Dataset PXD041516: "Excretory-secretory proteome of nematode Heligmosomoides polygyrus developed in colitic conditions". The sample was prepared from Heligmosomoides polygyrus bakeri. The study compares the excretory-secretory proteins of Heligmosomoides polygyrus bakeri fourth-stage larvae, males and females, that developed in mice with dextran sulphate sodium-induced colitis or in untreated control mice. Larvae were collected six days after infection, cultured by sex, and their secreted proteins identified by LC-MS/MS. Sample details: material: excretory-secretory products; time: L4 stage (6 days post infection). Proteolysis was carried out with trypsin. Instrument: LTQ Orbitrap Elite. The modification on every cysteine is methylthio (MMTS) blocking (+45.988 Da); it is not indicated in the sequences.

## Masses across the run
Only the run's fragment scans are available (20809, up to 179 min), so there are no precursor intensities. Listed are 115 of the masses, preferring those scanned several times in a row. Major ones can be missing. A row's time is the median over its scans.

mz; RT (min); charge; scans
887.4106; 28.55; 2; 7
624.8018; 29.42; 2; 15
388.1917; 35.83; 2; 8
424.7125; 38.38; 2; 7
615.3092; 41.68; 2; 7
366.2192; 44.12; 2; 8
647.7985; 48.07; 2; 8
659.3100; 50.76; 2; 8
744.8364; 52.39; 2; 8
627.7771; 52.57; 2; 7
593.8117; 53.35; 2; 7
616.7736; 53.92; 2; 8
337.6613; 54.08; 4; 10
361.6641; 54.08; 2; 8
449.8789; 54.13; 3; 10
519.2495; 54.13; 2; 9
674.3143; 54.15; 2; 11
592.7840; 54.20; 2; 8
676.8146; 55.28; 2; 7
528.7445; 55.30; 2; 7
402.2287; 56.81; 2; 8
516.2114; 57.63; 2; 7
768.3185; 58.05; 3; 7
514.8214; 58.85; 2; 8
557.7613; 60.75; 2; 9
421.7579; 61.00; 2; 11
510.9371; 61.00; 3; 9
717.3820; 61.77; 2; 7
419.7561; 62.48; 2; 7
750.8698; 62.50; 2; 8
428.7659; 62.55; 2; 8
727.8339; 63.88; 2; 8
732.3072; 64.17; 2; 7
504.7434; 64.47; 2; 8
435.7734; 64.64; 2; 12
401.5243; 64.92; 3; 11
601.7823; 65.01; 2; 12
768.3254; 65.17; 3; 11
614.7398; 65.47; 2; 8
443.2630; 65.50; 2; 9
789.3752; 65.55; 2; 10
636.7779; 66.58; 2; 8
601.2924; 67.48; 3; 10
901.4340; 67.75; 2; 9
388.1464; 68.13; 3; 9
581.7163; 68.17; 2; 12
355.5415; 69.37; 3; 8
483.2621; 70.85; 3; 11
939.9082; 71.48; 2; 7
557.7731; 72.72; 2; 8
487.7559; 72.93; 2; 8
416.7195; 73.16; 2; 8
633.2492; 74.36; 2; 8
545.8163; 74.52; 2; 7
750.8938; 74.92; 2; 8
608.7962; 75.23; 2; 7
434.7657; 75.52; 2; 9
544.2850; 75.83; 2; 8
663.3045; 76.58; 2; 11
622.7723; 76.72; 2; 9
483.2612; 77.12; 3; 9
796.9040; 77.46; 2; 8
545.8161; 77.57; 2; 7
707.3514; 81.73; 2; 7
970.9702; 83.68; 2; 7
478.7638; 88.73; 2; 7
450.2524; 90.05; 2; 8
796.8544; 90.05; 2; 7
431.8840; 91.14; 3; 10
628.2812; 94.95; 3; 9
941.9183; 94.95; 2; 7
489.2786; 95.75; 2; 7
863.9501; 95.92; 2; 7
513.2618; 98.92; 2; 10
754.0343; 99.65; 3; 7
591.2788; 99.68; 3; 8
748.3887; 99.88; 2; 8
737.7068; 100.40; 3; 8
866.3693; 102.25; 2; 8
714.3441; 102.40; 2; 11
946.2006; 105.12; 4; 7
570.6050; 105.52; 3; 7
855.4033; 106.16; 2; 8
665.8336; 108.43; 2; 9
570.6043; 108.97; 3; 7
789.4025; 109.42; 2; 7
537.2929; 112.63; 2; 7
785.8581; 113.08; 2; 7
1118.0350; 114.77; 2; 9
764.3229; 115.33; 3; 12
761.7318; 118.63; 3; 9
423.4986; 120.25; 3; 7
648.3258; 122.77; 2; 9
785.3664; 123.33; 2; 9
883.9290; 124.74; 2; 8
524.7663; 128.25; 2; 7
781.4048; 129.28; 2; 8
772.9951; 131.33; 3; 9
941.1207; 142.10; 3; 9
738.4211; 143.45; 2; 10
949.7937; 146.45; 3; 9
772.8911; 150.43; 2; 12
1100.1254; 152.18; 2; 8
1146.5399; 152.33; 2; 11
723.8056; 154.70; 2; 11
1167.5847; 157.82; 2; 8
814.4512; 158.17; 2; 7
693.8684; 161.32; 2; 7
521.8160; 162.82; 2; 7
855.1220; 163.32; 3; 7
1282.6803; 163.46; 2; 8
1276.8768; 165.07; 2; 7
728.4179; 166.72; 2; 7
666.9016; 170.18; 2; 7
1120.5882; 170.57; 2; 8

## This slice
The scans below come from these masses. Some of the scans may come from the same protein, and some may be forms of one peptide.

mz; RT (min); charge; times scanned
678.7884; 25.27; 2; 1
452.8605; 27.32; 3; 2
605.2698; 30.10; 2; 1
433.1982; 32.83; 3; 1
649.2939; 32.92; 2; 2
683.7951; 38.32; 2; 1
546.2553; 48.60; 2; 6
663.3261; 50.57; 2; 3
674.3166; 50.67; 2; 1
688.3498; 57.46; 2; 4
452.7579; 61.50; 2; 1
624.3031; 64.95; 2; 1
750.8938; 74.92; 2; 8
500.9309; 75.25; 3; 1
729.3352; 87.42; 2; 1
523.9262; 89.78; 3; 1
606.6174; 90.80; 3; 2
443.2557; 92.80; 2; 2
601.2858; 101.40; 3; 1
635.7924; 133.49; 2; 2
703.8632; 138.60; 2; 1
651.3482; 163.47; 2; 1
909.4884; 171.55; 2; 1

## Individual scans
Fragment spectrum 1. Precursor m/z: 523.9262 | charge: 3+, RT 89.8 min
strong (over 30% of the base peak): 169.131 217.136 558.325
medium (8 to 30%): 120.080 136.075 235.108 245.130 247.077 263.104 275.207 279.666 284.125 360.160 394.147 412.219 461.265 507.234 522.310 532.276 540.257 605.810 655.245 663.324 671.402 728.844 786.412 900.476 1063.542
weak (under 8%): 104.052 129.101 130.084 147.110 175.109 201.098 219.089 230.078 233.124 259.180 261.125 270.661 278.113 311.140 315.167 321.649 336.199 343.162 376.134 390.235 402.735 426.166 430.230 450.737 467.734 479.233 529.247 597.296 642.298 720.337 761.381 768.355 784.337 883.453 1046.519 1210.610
Proposed peptide: IMDFYNDLPADKK
Estimated confidence: very strong
Interpreted peaks: 558.325 (y(5)), 217.136 (a(2)), 900.476 (y(8)), 279.666 (y(5)(2+)), 136.075 (immonium Y), 663.324 (y(11)(2+)), 235.108 (internal-DF-CO), 275.207 (y(2)), 728.844 (y(12)(2+)), 1063.542 (y(9)), 412.219 (internal-PADK), 263.104 (internal-DF), 671.402 (y(6)), 247.077 (internal-MD), 532.276 (y(9)(2+)), 360.160 (b(3)), 284.125 (internal-PAD), 605.810 (y(10)(2+)), 120.080 (immonium F), 245.130 (b(2)), 507.234 (b(4)), 461.265 (y(4)), 129.101 (y(1)-H2O), 147.110 (y(1)), 479.233 (a(4)), 390.235 (y(3)), 426.166 (internal-DFY), 883.453 (y(8)-NH3), 230.078 (internal-ND), 278.113 (internal-YN), 1046.519 (y(9)-NH3), 311.140 (internal-FY), 104.052 (immonium M), 784.337 (b(6)), 270.661 (y(5)-H2O(2+)), 720.337 (y(12)-NH3(2+)), 130.084 (y(1)-NH3), 450.737 (y(8)(2+)), 1210.610 (y(10)), 343.162 (internal-NDL), 315.167 (internal-ADK), 597.296 (y(10)-NH3(2+))

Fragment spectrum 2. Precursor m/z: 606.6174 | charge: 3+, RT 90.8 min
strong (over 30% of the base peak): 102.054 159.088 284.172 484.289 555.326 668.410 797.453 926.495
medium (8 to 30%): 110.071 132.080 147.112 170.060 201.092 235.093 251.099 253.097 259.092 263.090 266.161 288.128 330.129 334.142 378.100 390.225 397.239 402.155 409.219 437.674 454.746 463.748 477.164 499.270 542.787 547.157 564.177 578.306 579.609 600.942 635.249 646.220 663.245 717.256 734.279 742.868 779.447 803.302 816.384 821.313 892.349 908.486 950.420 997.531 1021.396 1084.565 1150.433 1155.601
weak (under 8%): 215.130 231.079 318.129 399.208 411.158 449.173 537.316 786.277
Proposed peptide: WM[Oxidation]DDVASAEEIASLHK
Estimated confidence: very strong
Interpreted peaks: 555.326 (y(5)), 797.453 (y(7)), 668.410 (y(6)), 926.495 (y(8)), 284.172 (y(2)), 484.289 (y(4)), 102.054 (immonium E), 663.245 (b(5)), 1084.565 (y(10)), 803.302 (b(7)-H2O), 734.279 (b(6)), 454.746 (y(8)-H2O(2+)), 390.225 (y(7)-H2O(2+)), 997.531 (y(9)), 330.129 (internal-DDV), 564.177 (b(4)), 1155.601 (y(11)), 259.092 (internal-EE), 578.306 (y(11)(2+)), 600.942 (precursor-NH3(3+)), 892.349 (b(8)), 110.071 (immonium H), 908.486 (y(8)-H2O), 821.313 (b(7)), 542.787 (y(10)(2+)), 266.161 (y(2)-H2O), 463.748 (y(8)(2+)), 779.447 (y(7)-H2O), 477.164 (internal-M[Oxidation]DDV), 147.112 (y(1)), 378.100 (internal-M[Oxidation]DD), 1150.433 (b(10)), 409.219 (internal-ASLH), 816.384 (y(15)(2+)), 499.270 (y(9)(2+)), 635.249 (a(5)), 742.868 (y(14)(2+)), 1021.396 (b(9)), 537.316 (y(5)-H2O)

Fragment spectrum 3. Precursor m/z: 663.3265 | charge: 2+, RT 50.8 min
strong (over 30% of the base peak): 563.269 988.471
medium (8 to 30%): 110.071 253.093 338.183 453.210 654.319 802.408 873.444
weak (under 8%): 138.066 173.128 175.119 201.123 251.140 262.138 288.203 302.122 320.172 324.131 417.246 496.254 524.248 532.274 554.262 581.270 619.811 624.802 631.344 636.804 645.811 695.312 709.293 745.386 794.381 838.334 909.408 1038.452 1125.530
Proposed peptide: SLHDAGNVDELR
Estimated confidence: very strong
Interpreted peaks: 563.269 (y(10)(2+)), 988.471 (y(9)), 873.444 (y(8)), 338.183 (b(3)), 110.071 (immonium H), 802.408 (y(7)), 253.093 (internal-HD), 453.210 (b(4)), 654.319 (precursor-H2O(2+)), 288.203 (y(2)), 1125.530 (y(10)), 320.172 (b(3)-H2O), 173.128 (a(2)), 524.248 (b(5)), 619.811 (y(11)(2+)), 417.246 (y(3)), 554.262 (y(10)-H2O(2+)), 175.119 (y(1)), 532.274 (y(4)), 745.386 (y(6)), 1038.452 (b(10)), 909.408 (b(9)), 324.131 (internal-HDA), 631.344 (y(5)), 201.123 (b(2)), 794.381 (b(8)), 581.270 (b(6)), 496.254 (a(5)), 695.312 (b(7))

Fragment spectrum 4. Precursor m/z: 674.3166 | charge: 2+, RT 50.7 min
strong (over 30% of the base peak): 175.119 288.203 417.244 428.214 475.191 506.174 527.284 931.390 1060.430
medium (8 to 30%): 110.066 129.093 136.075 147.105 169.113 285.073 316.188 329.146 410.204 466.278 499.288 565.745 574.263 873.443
Proposed peptide: SLHDAGNVDELR and a sodium ion in place of a proton (+21.982 Da), position not fixed by the fragments
Estimated confidence: weak
Interpreted peaks: 288.203 (y(2)), 1060.430 (b(10)), 931.390 (b(9)), 417.244 (y(3)), 175.119 (y(1)), 428.214 (y(8)-H2O(2+)), 475.191 (b(4)), 873.443 (y(8)), 329.146 (internal-NVD), 565.745 (y(10)-NH3(2+)), 574.263 (y(10)(2+))

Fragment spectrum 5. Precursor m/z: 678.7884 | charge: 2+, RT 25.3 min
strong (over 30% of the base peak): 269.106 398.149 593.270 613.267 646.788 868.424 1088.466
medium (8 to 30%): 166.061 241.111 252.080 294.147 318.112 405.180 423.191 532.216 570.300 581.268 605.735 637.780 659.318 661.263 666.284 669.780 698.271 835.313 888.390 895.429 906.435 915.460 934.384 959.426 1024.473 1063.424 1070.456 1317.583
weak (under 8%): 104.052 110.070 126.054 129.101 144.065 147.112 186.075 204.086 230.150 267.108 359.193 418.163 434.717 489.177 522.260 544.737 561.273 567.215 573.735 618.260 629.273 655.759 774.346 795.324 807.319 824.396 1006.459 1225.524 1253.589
Proposed peptide: MHEANDHVEM[Oxidation]K
Estimated confidence: very strong
Interpreted peaks: 269.106 (b(2)), 646.788 (precursor-CH4SO(2+)), 613.267 (y(10)(2+)), 1088.466 (y(9)), 398.149 (b(3)), 1024.473 (y(9)-CH4SO), 669.780 (precursor-H2O(2+)), 581.268 (y(10)-CH4SO(2+)), 959.426 (y(8)), 294.147 (y(2)), 241.111 (a(2)), 1063.424 (b(9)), 895.429 (y(8)-CH4SO), 605.735 (b(10)(2+)), 934.384 (b(8)), 659.318 (y(5)), 532.216 (b(9)(2+)), 423.191 (y(3)), 835.313 (b(7)), 1070.456 (y(9)-H2O), 888.390 (y(7)), 405.180 (y(3)-H2O), 230.150 (y(2)-CH4SO), 129.101 (y(1)-H2O), 1225.524 (y(10)), 807.319 (a(7)), 110.070 (immonium H), 522.260 (y(4)), 147.112 (y(1)), 774.346 (y(6)), 267.108 (internal-HE), 418.163 (b(7)(2+)), 359.193 (y(3)-CH4SO), 104.052 (immonium M), 544.737 (y(9)(2+))

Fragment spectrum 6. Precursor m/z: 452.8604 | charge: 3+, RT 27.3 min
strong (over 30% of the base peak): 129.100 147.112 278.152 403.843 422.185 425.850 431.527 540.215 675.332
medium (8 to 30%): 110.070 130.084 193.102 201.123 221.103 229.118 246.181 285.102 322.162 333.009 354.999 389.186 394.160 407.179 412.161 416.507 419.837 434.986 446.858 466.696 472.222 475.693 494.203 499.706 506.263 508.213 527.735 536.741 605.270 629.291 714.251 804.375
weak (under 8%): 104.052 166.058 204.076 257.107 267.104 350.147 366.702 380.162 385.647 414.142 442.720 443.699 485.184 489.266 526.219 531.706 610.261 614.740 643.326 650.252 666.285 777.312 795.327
Proposed peptide: M[Oxidation]HEANDHVEMK
Estimated confidence: very strong
Interpreted peaks: 431.527 (precursor-CH4SO(3+)), 540.215 (b(9)(2+)), 278.152 (y(2)), 147.112 (y(1)), 110.070 (immonium H), 536.741 (y(9)(2+)), 527.735 (y(9)-H2O(2+)), 506.263 (y(4)), 605.270 (y(10)(2+)), 221.103 (b(2)-CH4SO), 446.858 (precursor-H2O(3+)), 322.162 (y(5)(2+)), 475.693 (b(8)(2+)), 285.102 (b(2)), 714.251 (b(6)), 472.222 (y(8)(2+)), 389.186 (y(3)-H2O), 466.696 (b(8)-H2O(2+)), 104.052 (immonium M), 531.706 (b(9)-NH3(2+)), 643.326 (y(5)), 414.142 (b(3)), 650.252 (b(6)-CH4SO), 257.107 (a(2)), 485.184 (b(4)), 350.147 (b(3)-CH4SO)

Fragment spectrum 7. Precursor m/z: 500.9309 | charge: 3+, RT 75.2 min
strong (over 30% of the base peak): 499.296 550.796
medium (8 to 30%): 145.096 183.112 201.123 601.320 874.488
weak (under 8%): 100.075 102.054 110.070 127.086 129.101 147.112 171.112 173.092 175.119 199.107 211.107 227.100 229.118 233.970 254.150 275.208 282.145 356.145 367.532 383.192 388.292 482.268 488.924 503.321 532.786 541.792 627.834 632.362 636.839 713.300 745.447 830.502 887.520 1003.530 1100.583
Proposed peptide: EVATPEELEDLKK
Estimated confidence: very strong
Interpreted peaks: 550.796 (y(9)(2+)), 201.123 (a(2)), 601.320 (y(10)(2+)), 874.488 (y(7)), 145.096 (internal-AT-CO), 1100.583 (y(9)), 1003.530 (y(8)), 173.092 (internal-AT), 383.192 (b(4)-H2O), 129.101 (y(1)-H2O), 745.447 (y(6)), 147.112 (y(1)), 282.145 (b(3)-H2O), 632.362 (y(5)), 199.107 (internal-TP), 541.792 (y(9)-H2O(2+)), 356.145 (internal-PEE), 627.834 (y(11)-H2O(2+)), 388.292 (y(3)), 713.300 (internal-PEELED), 503.321 (y(4)), 171.112 (internal-VA), 211.107 (b(2)-H2O), 229.118 (b(2)), 636.839 (y(11)(2+)), 102.054 (a(1)), 275.208 (y(2))

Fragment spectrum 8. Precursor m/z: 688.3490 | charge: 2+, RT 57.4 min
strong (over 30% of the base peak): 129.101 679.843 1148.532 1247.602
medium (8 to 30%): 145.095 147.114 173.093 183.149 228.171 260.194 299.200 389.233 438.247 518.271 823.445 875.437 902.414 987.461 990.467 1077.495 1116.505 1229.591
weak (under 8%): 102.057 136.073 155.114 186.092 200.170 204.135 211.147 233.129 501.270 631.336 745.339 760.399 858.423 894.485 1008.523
Proposed peptide: KVASDDEIEELK
Estimated confidence: very strong
Interpreted peaks: 1148.532 (y(10)), 129.101 (y(1)-H2O), 1247.602 (y(11)), 679.843 (precursor-NH3(2+)), 1077.495 (y(9)), 260.194 (y(2)), 1116.505 (b(10)), 228.171 (b(2)), 147.114 (y(1)), 987.461 (b(9)), 1229.591 (b(11)), 875.437 (y(7)), 990.467 (y(8)), 389.233 (y(3)), 858.423 (b(8)), 760.399 (y(6)), 211.147 (b(2)-NH3), 745.339 (b(7)), 501.270 (b(5))

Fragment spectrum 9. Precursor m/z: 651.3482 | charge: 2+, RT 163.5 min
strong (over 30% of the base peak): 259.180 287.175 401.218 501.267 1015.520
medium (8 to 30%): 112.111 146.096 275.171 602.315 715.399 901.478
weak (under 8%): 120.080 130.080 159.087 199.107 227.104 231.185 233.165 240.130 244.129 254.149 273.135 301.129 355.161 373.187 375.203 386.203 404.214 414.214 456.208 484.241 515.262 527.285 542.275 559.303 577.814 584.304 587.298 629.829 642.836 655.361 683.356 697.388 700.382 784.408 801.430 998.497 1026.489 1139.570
Proposed peptide: [Delta:H(2)C(2)]-FLNWLTPEQK
Estimated confidence: moderate
Interpreted peaks: 259.180 (a(2)), 501.267 (y(4)), 401.218 (b(3)), 1015.520 (y(8)), 287.175 (b(2)), 602.315 (y(5)), 715.399 (y(6)), 901.478 (y(7)), 275.171 (y(2)), 146.096 (a(1)), 587.298 (b(4)), 559.303 (a(4)), 642.836 (precursor-NH3(2+)), 355.161 (internal-PEQ), 998.497 (y(8)-NH3), 273.135 (internal-NW-CO), 301.129 (internal-NW), 120.080 (immonium F), 584.304 (y(5)-H2O), 414.214 (internal-LNW), 515.262 (internal-NWLT), 484.241 (y(4)-NH3), 227.104 (internal-PE), 404.214 (y(3)), 697.388 (y(6)-H2O), 386.203 (y(3)-H2O), 700.382 (b(5)), 456.208 (internal-TPEQ), 784.408 (b(6)-NH3), 683.356 (b(5)-NH3), 801.430 (b(6)), 199.107 (internal-TP)

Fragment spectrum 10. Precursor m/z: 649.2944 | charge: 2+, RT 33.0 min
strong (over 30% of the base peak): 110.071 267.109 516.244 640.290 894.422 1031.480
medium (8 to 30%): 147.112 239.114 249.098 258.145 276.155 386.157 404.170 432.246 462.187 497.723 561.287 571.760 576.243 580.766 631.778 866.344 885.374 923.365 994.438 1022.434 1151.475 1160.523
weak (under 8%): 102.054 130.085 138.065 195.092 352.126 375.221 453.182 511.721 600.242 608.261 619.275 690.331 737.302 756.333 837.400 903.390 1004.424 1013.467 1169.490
Proposed peptide: HEHGFEEGVEK
Estimated confidence: very strong
Interpreted peaks: 267.109 (b(2)), 1031.480 (y(9)), 894.422 (y(8)), 110.071 (immonium H), 640.290 (precursor-H2O(2+)), 516.244 (y(9)(2+)), 239.114 (a(2)), 462.187 (b(8)(2+)), 386.157 (b(3)-H2O), 276.155 (y(2)), 1022.434 (b(9)), 258.145 (y(2)-H2O), 580.766 (y(10)(2+)), 147.112 (y(1)), 923.365 (b(8)), 1151.475 (b(10)), 249.098 (b(2)-H2O), 1160.523 (y(10)), 571.760 (y(10)-H2O(2+)), 432.246 (y(4)), 561.287 (y(5)), 866.344 (b(7)), 404.170 (b(3)), 576.243 (b(10)(2+)), 994.438 (a(9)), 737.302 (b(6)), 837.400 (y(7)), 130.085 (y(1)-NH3), 511.721 (b(9)(2+)), 1013.467 (y(9)-H2O), 690.331 (y(6)), 608.261 (b(5)), 375.221 (y(3)), 102.054 (immonium E), 453.182 (b(8)-H2O(2+)), 1004.424 (b(9)-H2O)

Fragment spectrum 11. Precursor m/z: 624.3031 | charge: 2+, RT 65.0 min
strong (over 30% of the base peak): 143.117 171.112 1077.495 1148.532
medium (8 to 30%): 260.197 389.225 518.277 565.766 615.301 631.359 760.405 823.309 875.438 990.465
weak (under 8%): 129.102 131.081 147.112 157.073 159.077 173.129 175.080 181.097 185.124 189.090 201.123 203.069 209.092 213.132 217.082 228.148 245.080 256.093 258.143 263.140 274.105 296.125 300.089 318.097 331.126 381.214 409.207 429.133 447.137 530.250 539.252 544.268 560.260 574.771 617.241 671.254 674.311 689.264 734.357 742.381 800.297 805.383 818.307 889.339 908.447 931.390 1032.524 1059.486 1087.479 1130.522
Against scan 8, this peptide measures about 128.09 Da lighter. Recurring here: scan 8's y(1), y(2), y(6), y(7), y(8), y(9) and y(10). Shifted by that mass: that scan's b(7) to 617.241 (b(6) here).
Proposed peptide: VASDDEIEELK
Estimated confidence: very strong
Interpreted peaks: 1077.495 (y(9)), 143.117 (a(2)), 171.112 (b(2)), 1148.532 (y(10)), 990.465 (y(8)), 875.438 (y(7)), 518.277 (y(4)), 631.359 (y(5)), 760.405 (y(6)), 615.301 (precursor-H2O(2+)), 260.197 (y(2)), 565.766 (y(10)-H2O(2+)), 147.112 (y(1)), 258.143 (b(3)), 447.137 (internal-SDDE), 1130.522 (y(10)-H2O), 159.077 (internal-AS), 1059.486 (y(9)-H2O), 539.252 (y(9)(2+)), 129.102 (y(1)-H2O), 574.771 (y(10)(2+)), 530.250 (y(9)-H2O(2+)), 131.081 (internal-AS-CO), 617.241 (b(6)), 256.093 (internal-ASD-H2O), 274.105 (internal-ASD)

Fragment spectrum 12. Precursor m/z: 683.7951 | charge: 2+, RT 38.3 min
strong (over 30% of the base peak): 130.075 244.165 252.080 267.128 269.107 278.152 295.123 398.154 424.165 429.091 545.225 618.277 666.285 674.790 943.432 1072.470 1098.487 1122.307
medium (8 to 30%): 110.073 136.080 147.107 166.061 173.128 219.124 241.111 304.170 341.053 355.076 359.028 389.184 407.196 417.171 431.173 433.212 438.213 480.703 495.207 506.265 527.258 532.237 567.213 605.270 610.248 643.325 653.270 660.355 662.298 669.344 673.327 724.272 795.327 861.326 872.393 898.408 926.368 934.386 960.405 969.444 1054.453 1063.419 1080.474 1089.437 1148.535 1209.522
Proposed peptide: [Delta:H(2)C(2)]-MHEANDHVEMK
Estimated confidence: weak
Interpreted peaks: 1072.470 (y(9)), 545.225 (b(9)(2+)), 267.128 (a(2)), 295.123 (b(2)), 674.790 (precursor-H2O(2+)), 943.432 (y(8)), 424.165 (b(3)), 278.152 (y(2)), 110.073 (immonium H), 1089.437 (b(9)), 643.325 (y(5)), 1209.522 (y(10)), 407.196 (y(3)), 431.173 (b(7)(2+)), 861.326 (b(7)), 605.270 (y(10)(2+)), 724.272 (b(6)), 389.184 (y(3)-H2O), 1054.453 (y(9)-H2O), 960.405 (b(8)), 872.393 (y(7)), 480.703 (b(8)(2+)), 506.265 (y(4)), 495.207 (b(4))

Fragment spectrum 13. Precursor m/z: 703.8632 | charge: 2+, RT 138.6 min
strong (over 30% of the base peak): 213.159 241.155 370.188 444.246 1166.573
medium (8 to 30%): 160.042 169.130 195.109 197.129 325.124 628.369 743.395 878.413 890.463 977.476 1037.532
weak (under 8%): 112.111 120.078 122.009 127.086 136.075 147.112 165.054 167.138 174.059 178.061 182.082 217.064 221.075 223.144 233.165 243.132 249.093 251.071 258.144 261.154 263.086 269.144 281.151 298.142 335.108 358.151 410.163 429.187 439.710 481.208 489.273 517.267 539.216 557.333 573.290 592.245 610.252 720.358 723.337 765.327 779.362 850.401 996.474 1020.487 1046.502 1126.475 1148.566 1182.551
Proposed peptide: [Delta:H(2)C(2)]-TIEFFDALPAEK
Estimated confidence: moderate
Interpreted peaks: 213.159 (a(2)), 444.246 (y(4)), 1166.573 (y(10)), 241.155 (b(2)), 1037.532 (y(9)), 890.463 (y(8)), 743.395 (y(7)), 628.369 (y(6)), 557.333 (y(5)), 223.144 (b(2)-H2O), 517.267 (b(4)), 298.142 (internal-PAE), 1148.566 (y(10)-H2O), 850.401 (b(7)), 779.362 (b(6)), 147.112 (y(1)), 489.273 (a(4)), 258.144 (y(2)-H2O), 481.208 (internal-FFDA), 539.216 (internal-EFFD)

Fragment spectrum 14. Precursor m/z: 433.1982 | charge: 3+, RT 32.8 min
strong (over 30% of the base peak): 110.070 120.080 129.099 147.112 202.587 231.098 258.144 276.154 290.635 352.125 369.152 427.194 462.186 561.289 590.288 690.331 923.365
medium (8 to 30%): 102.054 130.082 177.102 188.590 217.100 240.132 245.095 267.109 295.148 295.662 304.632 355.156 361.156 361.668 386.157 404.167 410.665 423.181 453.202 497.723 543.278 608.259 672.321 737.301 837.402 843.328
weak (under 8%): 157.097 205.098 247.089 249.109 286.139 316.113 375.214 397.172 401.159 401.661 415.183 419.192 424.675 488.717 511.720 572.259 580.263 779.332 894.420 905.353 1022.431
The same neutral mass as scan 10, in a different charge state and at about the same time. Recurring here: that scan's b(9), b(9)(2+), y(1), y(2), y(5), y(6), y(7) and y(8).
Proposed peptide: HEHGFEEGVEK
Estimated confidence: very strong
Interpreted peaks: 462.186 (b(8)(2+)), 369.152 (b(6)(2+)), 120.080 (immonium F), 202.587 (b(3)(2+)), 690.331 (y(6)), 561.289 (y(5)), 427.194 (precursor-H2O(3+)), 147.112 (y(1)), 231.098 (b(4)(2+)), 923.365 (b(8)), 276.154 (y(2)), 258.144 (y(2)-H2O), 110.070 (immonium H), 304.632 (b(5)(2+)), 386.157 (b(3)-H2O), 102.054 (immonium E), 608.259 (b(5)), 177.102 (internal-GF-CO), 672.321 (y(6)-H2O), 267.109 (b(2)), 737.301 (b(6)), 543.278 (y(5)-H2O), 404.167 (b(3)), 837.402 (y(7)), 894.420 (y(8)), 580.263 (a(5)), 1022.431 (b(9)), 511.720 (b(9)(2+)), 905.353 (b(8)-H2O), 316.113 (internal-EEG), 286.139 (internal-EGV), 415.183 (internal-EEGV), 205.098 (internal-GF), 157.097 (internal-GV)

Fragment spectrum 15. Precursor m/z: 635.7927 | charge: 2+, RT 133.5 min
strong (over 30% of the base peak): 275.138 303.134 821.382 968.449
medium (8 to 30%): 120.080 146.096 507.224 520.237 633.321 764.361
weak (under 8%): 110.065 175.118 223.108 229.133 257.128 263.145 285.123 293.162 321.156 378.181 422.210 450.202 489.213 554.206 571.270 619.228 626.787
Proposed peptide: [Delta:H(2)C(2)]-EFFGMLSEER
Estimated confidence: moderate
Interpreted peaks: 275.138 (a(2)), 968.449 (y(8)), 821.382 (y(7)), 303.134 (b(2)), 633.321 (y(5)), 520.237 (y(4)), 764.361 (y(6)), 507.224 (b(4)), 120.080 (immonium F), 175.118 (y(1)), 450.202 (b(3)), 285.123 (b(2)-H2O), 489.213 (b(4)-H2O), 422.210 (a(3)), 626.787 (precursor-H2O(2+))

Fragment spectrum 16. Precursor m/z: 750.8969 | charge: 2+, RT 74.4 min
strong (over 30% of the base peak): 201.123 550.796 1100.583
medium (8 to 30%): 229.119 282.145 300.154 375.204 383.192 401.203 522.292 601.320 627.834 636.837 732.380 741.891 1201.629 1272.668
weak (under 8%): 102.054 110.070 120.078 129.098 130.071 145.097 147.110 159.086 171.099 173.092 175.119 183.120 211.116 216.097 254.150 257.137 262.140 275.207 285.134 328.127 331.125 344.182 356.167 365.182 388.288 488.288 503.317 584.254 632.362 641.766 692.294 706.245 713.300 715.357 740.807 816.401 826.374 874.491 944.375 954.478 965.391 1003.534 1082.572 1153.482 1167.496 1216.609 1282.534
Same neutral mass as scan 7, in a different charge state. Recurring here: scan 7's y(4), y(5), y(7), y(8), y(9), y(9)(2+), y(10)(2+) and y(11)(2+).
Proposed peptide: EVATPEELEDLKK
Estimated confidence: strong
Interpreted peaks: 1100.583 (y(9)), 550.796 (y(9)(2+)), 201.123 (a(2)), 229.119 (b(2)), 1272.668 (y(11)), 741.891 (precursor-H2O(2+)), 300.154 (b(3)), 383.192 (b(4)-H2O), 282.145 (b(3)-H2O), 1201.629 (y(10)), 601.320 (y(10)(2+)), 401.203 (b(4)), 627.834 (y(11)-H2O(2+)), 636.837 (y(11)(2+)), 173.092 (internal-AT), 147.110 (y(1)), 145.097 (internal-AT-CO), 874.491 (y(7)), 1003.534 (y(8)), 713.300 (internal-PEELED), 388.288 (y(3)), 503.317 (y(4)), 102.054 (a(1)), 1082.572 (y(9)-H2O), 632.362 (y(5)), 275.207 (y(2))

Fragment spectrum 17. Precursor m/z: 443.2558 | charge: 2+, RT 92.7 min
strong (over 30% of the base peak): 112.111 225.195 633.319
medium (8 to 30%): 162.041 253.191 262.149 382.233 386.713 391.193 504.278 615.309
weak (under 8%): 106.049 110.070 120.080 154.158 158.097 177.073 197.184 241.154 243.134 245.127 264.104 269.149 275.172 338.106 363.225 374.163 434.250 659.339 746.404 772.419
Proposed peptide: [Delta:H(2)C(2)]-LLELESR
Estimated confidence: moderate
Interpreted peaks: 633.319 (y(5)), 225.195 (a(2)), 112.111 (a(1)), 504.278 (y(4)), 253.191 (b(2)), 262.149 (y(2)), 615.309 (y(5)-H2O), 391.193 (y(3)), 382.233 (b(3)), 746.404 (y(6)), 245.127 (y(2)-NH3), 434.250 (precursor-H2O(2+)), 243.134 (internal-LE), 374.163 (y(3)-NH3)

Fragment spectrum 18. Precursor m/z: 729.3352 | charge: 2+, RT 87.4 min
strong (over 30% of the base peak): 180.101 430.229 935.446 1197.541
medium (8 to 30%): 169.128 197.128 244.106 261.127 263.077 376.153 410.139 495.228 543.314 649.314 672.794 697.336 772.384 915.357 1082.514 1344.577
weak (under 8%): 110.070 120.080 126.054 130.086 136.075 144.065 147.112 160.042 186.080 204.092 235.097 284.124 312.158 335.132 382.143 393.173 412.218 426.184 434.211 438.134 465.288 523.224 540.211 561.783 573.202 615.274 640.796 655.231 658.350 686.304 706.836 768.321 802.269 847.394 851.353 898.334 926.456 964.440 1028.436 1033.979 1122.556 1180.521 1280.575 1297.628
Proposed peptide: IM[Oxidation]DFYNDLPADK
Estimated confidence: very strong
Interpreted peaks: 430.229 (y(4)), 1197.541 (y(10)), 935.446 (y(8)), 261.127 (b(2)), 376.153 (b(3)), 697.336 (precursor-CH4SO(2+)), 772.384 (y(7)), 543.314 (y(5)), 1082.514 (y(9)), 495.228 (a(4)), 410.139 (internal-M[Oxidation]DF), 672.794 (y(11)(2+)), 197.128 (b(2)-CH4SO), 1344.577 (y(11)), 915.357 (b(7)), 147.112 (y(1)), 284.124 (internal-PAD), 523.224 (b(4)), 640.796 (y(11)-CH4SO(2+)), 412.218 (y(4)-H2O), 1280.575 (y(11)-CH4SO), 964.440 (b(8)-CH4SO), 851.353 (b(7)-CH4SO), 1180.521 (y(10)-NH3), 898.334 (b(7)-NH3), 120.080 (immonium F), 130.086 (y(1)-NH3), 573.202 (internal-M[Oxidation]DFY), 136.075 (immonium Y), 1028.436 (b(8)), 540.211 (internal-DFYN)

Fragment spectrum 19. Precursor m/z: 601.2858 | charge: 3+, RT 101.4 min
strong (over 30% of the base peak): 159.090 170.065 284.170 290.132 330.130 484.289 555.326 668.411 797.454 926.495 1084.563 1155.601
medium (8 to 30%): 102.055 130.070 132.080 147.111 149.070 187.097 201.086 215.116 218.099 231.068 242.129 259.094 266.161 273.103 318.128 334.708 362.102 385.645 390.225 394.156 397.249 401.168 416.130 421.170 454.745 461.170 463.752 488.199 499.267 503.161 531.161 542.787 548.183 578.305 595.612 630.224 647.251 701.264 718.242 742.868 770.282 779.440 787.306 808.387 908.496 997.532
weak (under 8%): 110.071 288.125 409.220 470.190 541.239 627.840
Relative to scan 2, this peptide measures about 15.99 Da lighter. Shared peaks include that scan's y(8)(2+), y(9), y(9)(2+), y(10), y(10)(2+), y(11), y(11)(2+) and y(14)(2+). Moved by the same mass, divided by the ion's charge: scan 2's b(4) to 548.183, b(5) to 647.251, y(15)(2+) to 808.387.
Proposed peptide: WMDDVASAEEIASLHK
Estimated confidence: very strong
Interpreted peaks: 159.090 (immonium W), 555.326 (y(5)), 797.454 (y(7)), 1084.563 (y(10)), 668.411 (y(6)), 926.495 (y(8)), 290.132 (a(2)), 284.170 (y(2)), 1155.601 (y(11)), 484.289 (y(4)), 330.130 (internal-DDV), 997.532 (y(9)), 102.055 (immonium E), 578.305 (y(11)(2+)), 362.102 (internal-MDD), 542.787 (y(10)(2+)), 742.868 (y(14)(2+)), 454.745 (y(8)-H2O(2+)), 401.168 (internal-DDVA), 147.111 (y(1)), 390.225 (y(7)-H2O(2+)), 808.387 (y(15)(2+)), 201.086 (internal-AE), 595.612 (precursor-NH3(3+)), 787.306 (b(7)-H2O), 259.094 (internal-EE), 499.267 (y(9)(2+)), 318.128 (b(2)), 647.251 (b(5)), 779.440 (y(7)-H2O), 548.183 (b(4)), 266.161 (y(2)-H2O), 461.170 (internal-MDDV), 334.708 (y(6)(2+)), 463.752 (y(8)(2+)), 627.840 (y(12)(2+)), 110.071 (immonium H), 409.220 (internal-ASLH)

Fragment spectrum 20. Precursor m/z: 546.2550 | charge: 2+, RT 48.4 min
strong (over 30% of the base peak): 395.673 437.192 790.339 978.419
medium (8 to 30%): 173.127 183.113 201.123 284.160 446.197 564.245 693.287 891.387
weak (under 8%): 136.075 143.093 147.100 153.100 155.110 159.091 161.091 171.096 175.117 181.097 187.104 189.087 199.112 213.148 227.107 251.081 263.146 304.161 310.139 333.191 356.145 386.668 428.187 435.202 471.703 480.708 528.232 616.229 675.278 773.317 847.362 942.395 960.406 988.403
Proposed peptide: ISTPEEMER
Estimated confidence: very strong
Interpreted peaks: 790.339 (y(6)), 395.673 (y(6)(2+)), 437.192 (y(7)-H2O(2+)), 978.419 (y(8)), 446.197 (y(7)(2+)), 891.387 (y(7)), 284.160 (b(3)-H2O), 693.287 (y(5)), 564.245 (y(4)), 201.123 (b(2)), 183.113 (b(2)-H2O), 173.127 (a(2)), 175.117 (y(1)), 435.202 (y(3)), 386.668 (y(6)-H2O(2+)), 960.406 (y(8)-H2O), 773.317 (y(6)-NH3), 304.161 (y(2)), 189.087 (internal-ST), 675.278 (y(5)-H2O), 480.708 (y(8)-H2O(2+)), 356.145 (internal-PEE), 161.091 (internal-ST-CO), 616.229 (internal-PEEME)

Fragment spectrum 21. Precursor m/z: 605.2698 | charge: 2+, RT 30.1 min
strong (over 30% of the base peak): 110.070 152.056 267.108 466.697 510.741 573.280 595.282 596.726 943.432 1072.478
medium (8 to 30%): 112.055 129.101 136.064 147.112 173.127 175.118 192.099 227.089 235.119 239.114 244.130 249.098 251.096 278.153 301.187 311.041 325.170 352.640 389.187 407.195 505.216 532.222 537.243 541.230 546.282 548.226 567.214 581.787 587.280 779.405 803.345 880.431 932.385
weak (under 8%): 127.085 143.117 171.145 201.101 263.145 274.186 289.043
Relative to scan 6, the neutral mass is about 147.03 Da lighter. The peaks in common include scan 6's y(1) and y(2). Moved by the same mass, divided by the ion's charge: that scan's b(3) to 267.108 (b(2) here), b(6) to 567.214 (b(5) here), b(9)(2+) to 466.697 (b(8)(2+) here).
Proposed peptide: HEANDHVEMK
Estimated confidence: very strong
Interpreted peaks: 110.070 (immonium H), 466.697 (b(8)(2+)), 943.432 (y(8)), 1072.478 (y(9)), 267.108 (b(2)), 147.112 (y(1)), 278.153 (y(2)), 129.101 (y(1)-H2O), 532.222 (b(9)(2+)), 239.114 (a(2)), 567.214 (b(5)), 249.098 (b(2)-H2O), 932.385 (b(8)), 389.187 (y(3)-H2O), 352.640 (b(6)(2+)), 803.345 (b(7)), 407.195 (y(3))

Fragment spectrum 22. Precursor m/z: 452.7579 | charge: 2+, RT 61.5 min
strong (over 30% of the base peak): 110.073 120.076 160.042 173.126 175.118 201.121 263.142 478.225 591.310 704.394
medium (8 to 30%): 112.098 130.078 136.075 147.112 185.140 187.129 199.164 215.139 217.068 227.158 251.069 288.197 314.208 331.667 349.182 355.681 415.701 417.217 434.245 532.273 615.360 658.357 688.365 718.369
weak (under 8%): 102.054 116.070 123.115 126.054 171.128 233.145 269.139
Proposed peptide: SLLIESSR
Estimated confidence: very strong
Interpreted peaks: 704.394 (y(6)), 173.126 (a(2)), 591.310 (y(5)), 478.225 (y(4)), 201.121 (b(2)), 175.118 (y(1)), 349.182 (y(3)), 314.208 (b(3)), 102.054 (immonium E)

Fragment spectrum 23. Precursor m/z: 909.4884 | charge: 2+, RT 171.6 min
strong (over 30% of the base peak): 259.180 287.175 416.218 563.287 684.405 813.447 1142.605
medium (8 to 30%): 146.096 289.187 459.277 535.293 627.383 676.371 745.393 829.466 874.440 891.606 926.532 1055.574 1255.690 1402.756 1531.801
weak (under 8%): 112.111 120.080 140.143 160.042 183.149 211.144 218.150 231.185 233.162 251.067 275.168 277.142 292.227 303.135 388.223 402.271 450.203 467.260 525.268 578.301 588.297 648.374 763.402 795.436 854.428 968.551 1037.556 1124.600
Proposed peptide: [Delta:H(2)C(2)]-IFEFLSEIEGPAGLAAK
Estimated confidence: strong
Interpreted peaks: 416.218 (b(3)), 563.287 (b(4)), 1142.605 (y(12)), 287.175 (b(2)), 259.180 (a(2)), 684.405 (y(8)), 813.447 (y(9)), 926.532 (y(10)), 1255.690 (y(13)), 676.371 (b(5)), 1055.574 (y(11)), 535.293 (a(4)), 1402.756 (y(14)), 1531.801 (y(15)), 627.383 (y(7)), 874.440 (b(7)-H2O), 745.393 (b(6)-H2O), 289.187 (y(3)), 218.150 (y(2)), 763.402 (b(6)), 795.436 (y(9)-H2O), 648.374 (a(5)), 1124.600 (y(12)-H2O), 388.223 (a(3)), 112.111 (a(1)), 402.271 (y(4)), 1037.556 (y(11)-H2O), 120.080 (immonium F)

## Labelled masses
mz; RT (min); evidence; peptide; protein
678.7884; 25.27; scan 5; MHEANDHVEM[Oxidation]K; F-BAR domain-containing protein (A0A3P7ZEG5)
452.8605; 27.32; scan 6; M[Oxidation]HEANDHVEMK; F-BAR domain-containing protein (A0A3P7ZEG5)
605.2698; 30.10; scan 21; HEANDHVEMK; F-BAR domain-containing protein (A0A3P7ZEG5)
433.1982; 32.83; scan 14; HEHGFEEGVEK; F-BAR domain-containing protein (A0A3P7ZEG5)
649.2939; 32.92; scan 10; HEHGFEEGVEK; F-BAR domain-containing protein (A0A3P7ZEG5)
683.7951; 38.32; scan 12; [Delta:H(2)C(2)]-MHEANDHVEMK (only a guess); F-BAR domain-containing protein (A0A3P7ZEG5), if the peptide is right
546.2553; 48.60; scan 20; ISTPEEMER; F-BAR domain-containing protein (A0A3P7ZEG5)
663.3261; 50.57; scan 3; SLHDAGNVDELR; F-BAR domain-containing protein (A0A3P7ZEG5)
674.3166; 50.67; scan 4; SLHDAGNVDELR and a sodium ion in place of a proton (+21.982 Da), position not fixed by the fragments (only a guess); F-BAR domain-containing protein (A0A3P7ZEG5), if the peptide is right
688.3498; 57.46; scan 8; KVASDDEIEELK; F-BAR domain-containing protein (A0A3P7ZEG5)
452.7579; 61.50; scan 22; SLLIESSR; F-BAR domain-containing protein (A0A3P7ZEG5)
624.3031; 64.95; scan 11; VASDDEIEELK; F-BAR domain-containing protein (A0A3P7ZEG5)
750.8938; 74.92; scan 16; EVATPEELEDLKK; F-BAR domain-containing protein (A0A3P7ZEG5)
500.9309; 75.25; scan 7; EVATPEELEDLKK; F-BAR domain-containing protein (A0A3P7ZEG5)
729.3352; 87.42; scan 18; IM[Oxidation]DFYNDLPADK; F-BAR domain-containing protein (A0A3P7ZEG5)
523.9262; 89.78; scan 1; IMDFYNDLPADKK; F-BAR domain-containing protein (A0A3P7ZEG5)
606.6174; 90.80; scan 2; WM[Oxidation]DDVASAEEIASLHK; F-BAR domain-containing protein (A0A3P7ZEG5)
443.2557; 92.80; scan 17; [Delta:H(2)C(2)]-LLELESR (uncertain); F-BAR domain-containing protein (A0A3P7ZEG5), if the peptide is right
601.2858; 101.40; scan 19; WMDDVASAEEIASLHK; F-BAR domain-containing protein (A0A3P7ZEG5)
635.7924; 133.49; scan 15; [Delta:H(2)C(2)]-EFFGMLSEER (uncertain); F-BAR domain-containing protein (A0A3P7ZEG5), if the peptide is right
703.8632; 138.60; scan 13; [Delta:H(2)C(2)]-TIEFFDALPAEK (uncertain); F-BAR domain-containing protein (A0A3P7ZEG5), if the peptide is right
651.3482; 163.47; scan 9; [Delta:H(2)C(2)]-FLNWLTPEQK (uncertain); F-BAR domain-containing protein (A0A3P7ZEG5), if the peptide is right
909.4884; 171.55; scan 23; [Delta:H(2)C(2)]-IFEFLSEIEGPAGLAAK; F-BAR domain-containing protein (A0A3P7ZEG5)

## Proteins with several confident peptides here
- Scans 1, 2, 3, 5, 6, 7, 8, 10, 11, 14, 16, 18, 19, 20, 21, 22 and 23: 13 peptides of F-BAR domain-containing protein (HPBE_LOCUS9834, A0A3P7ZEG5). These scans cover residues 48-60, 88-99, 138-145, 216-224, 227-238, 312-328, 338-353, 483-506 and 547-557 of its 1629 residues. Scans 4, 9, 12, 13, 15 and 17 may belong here too.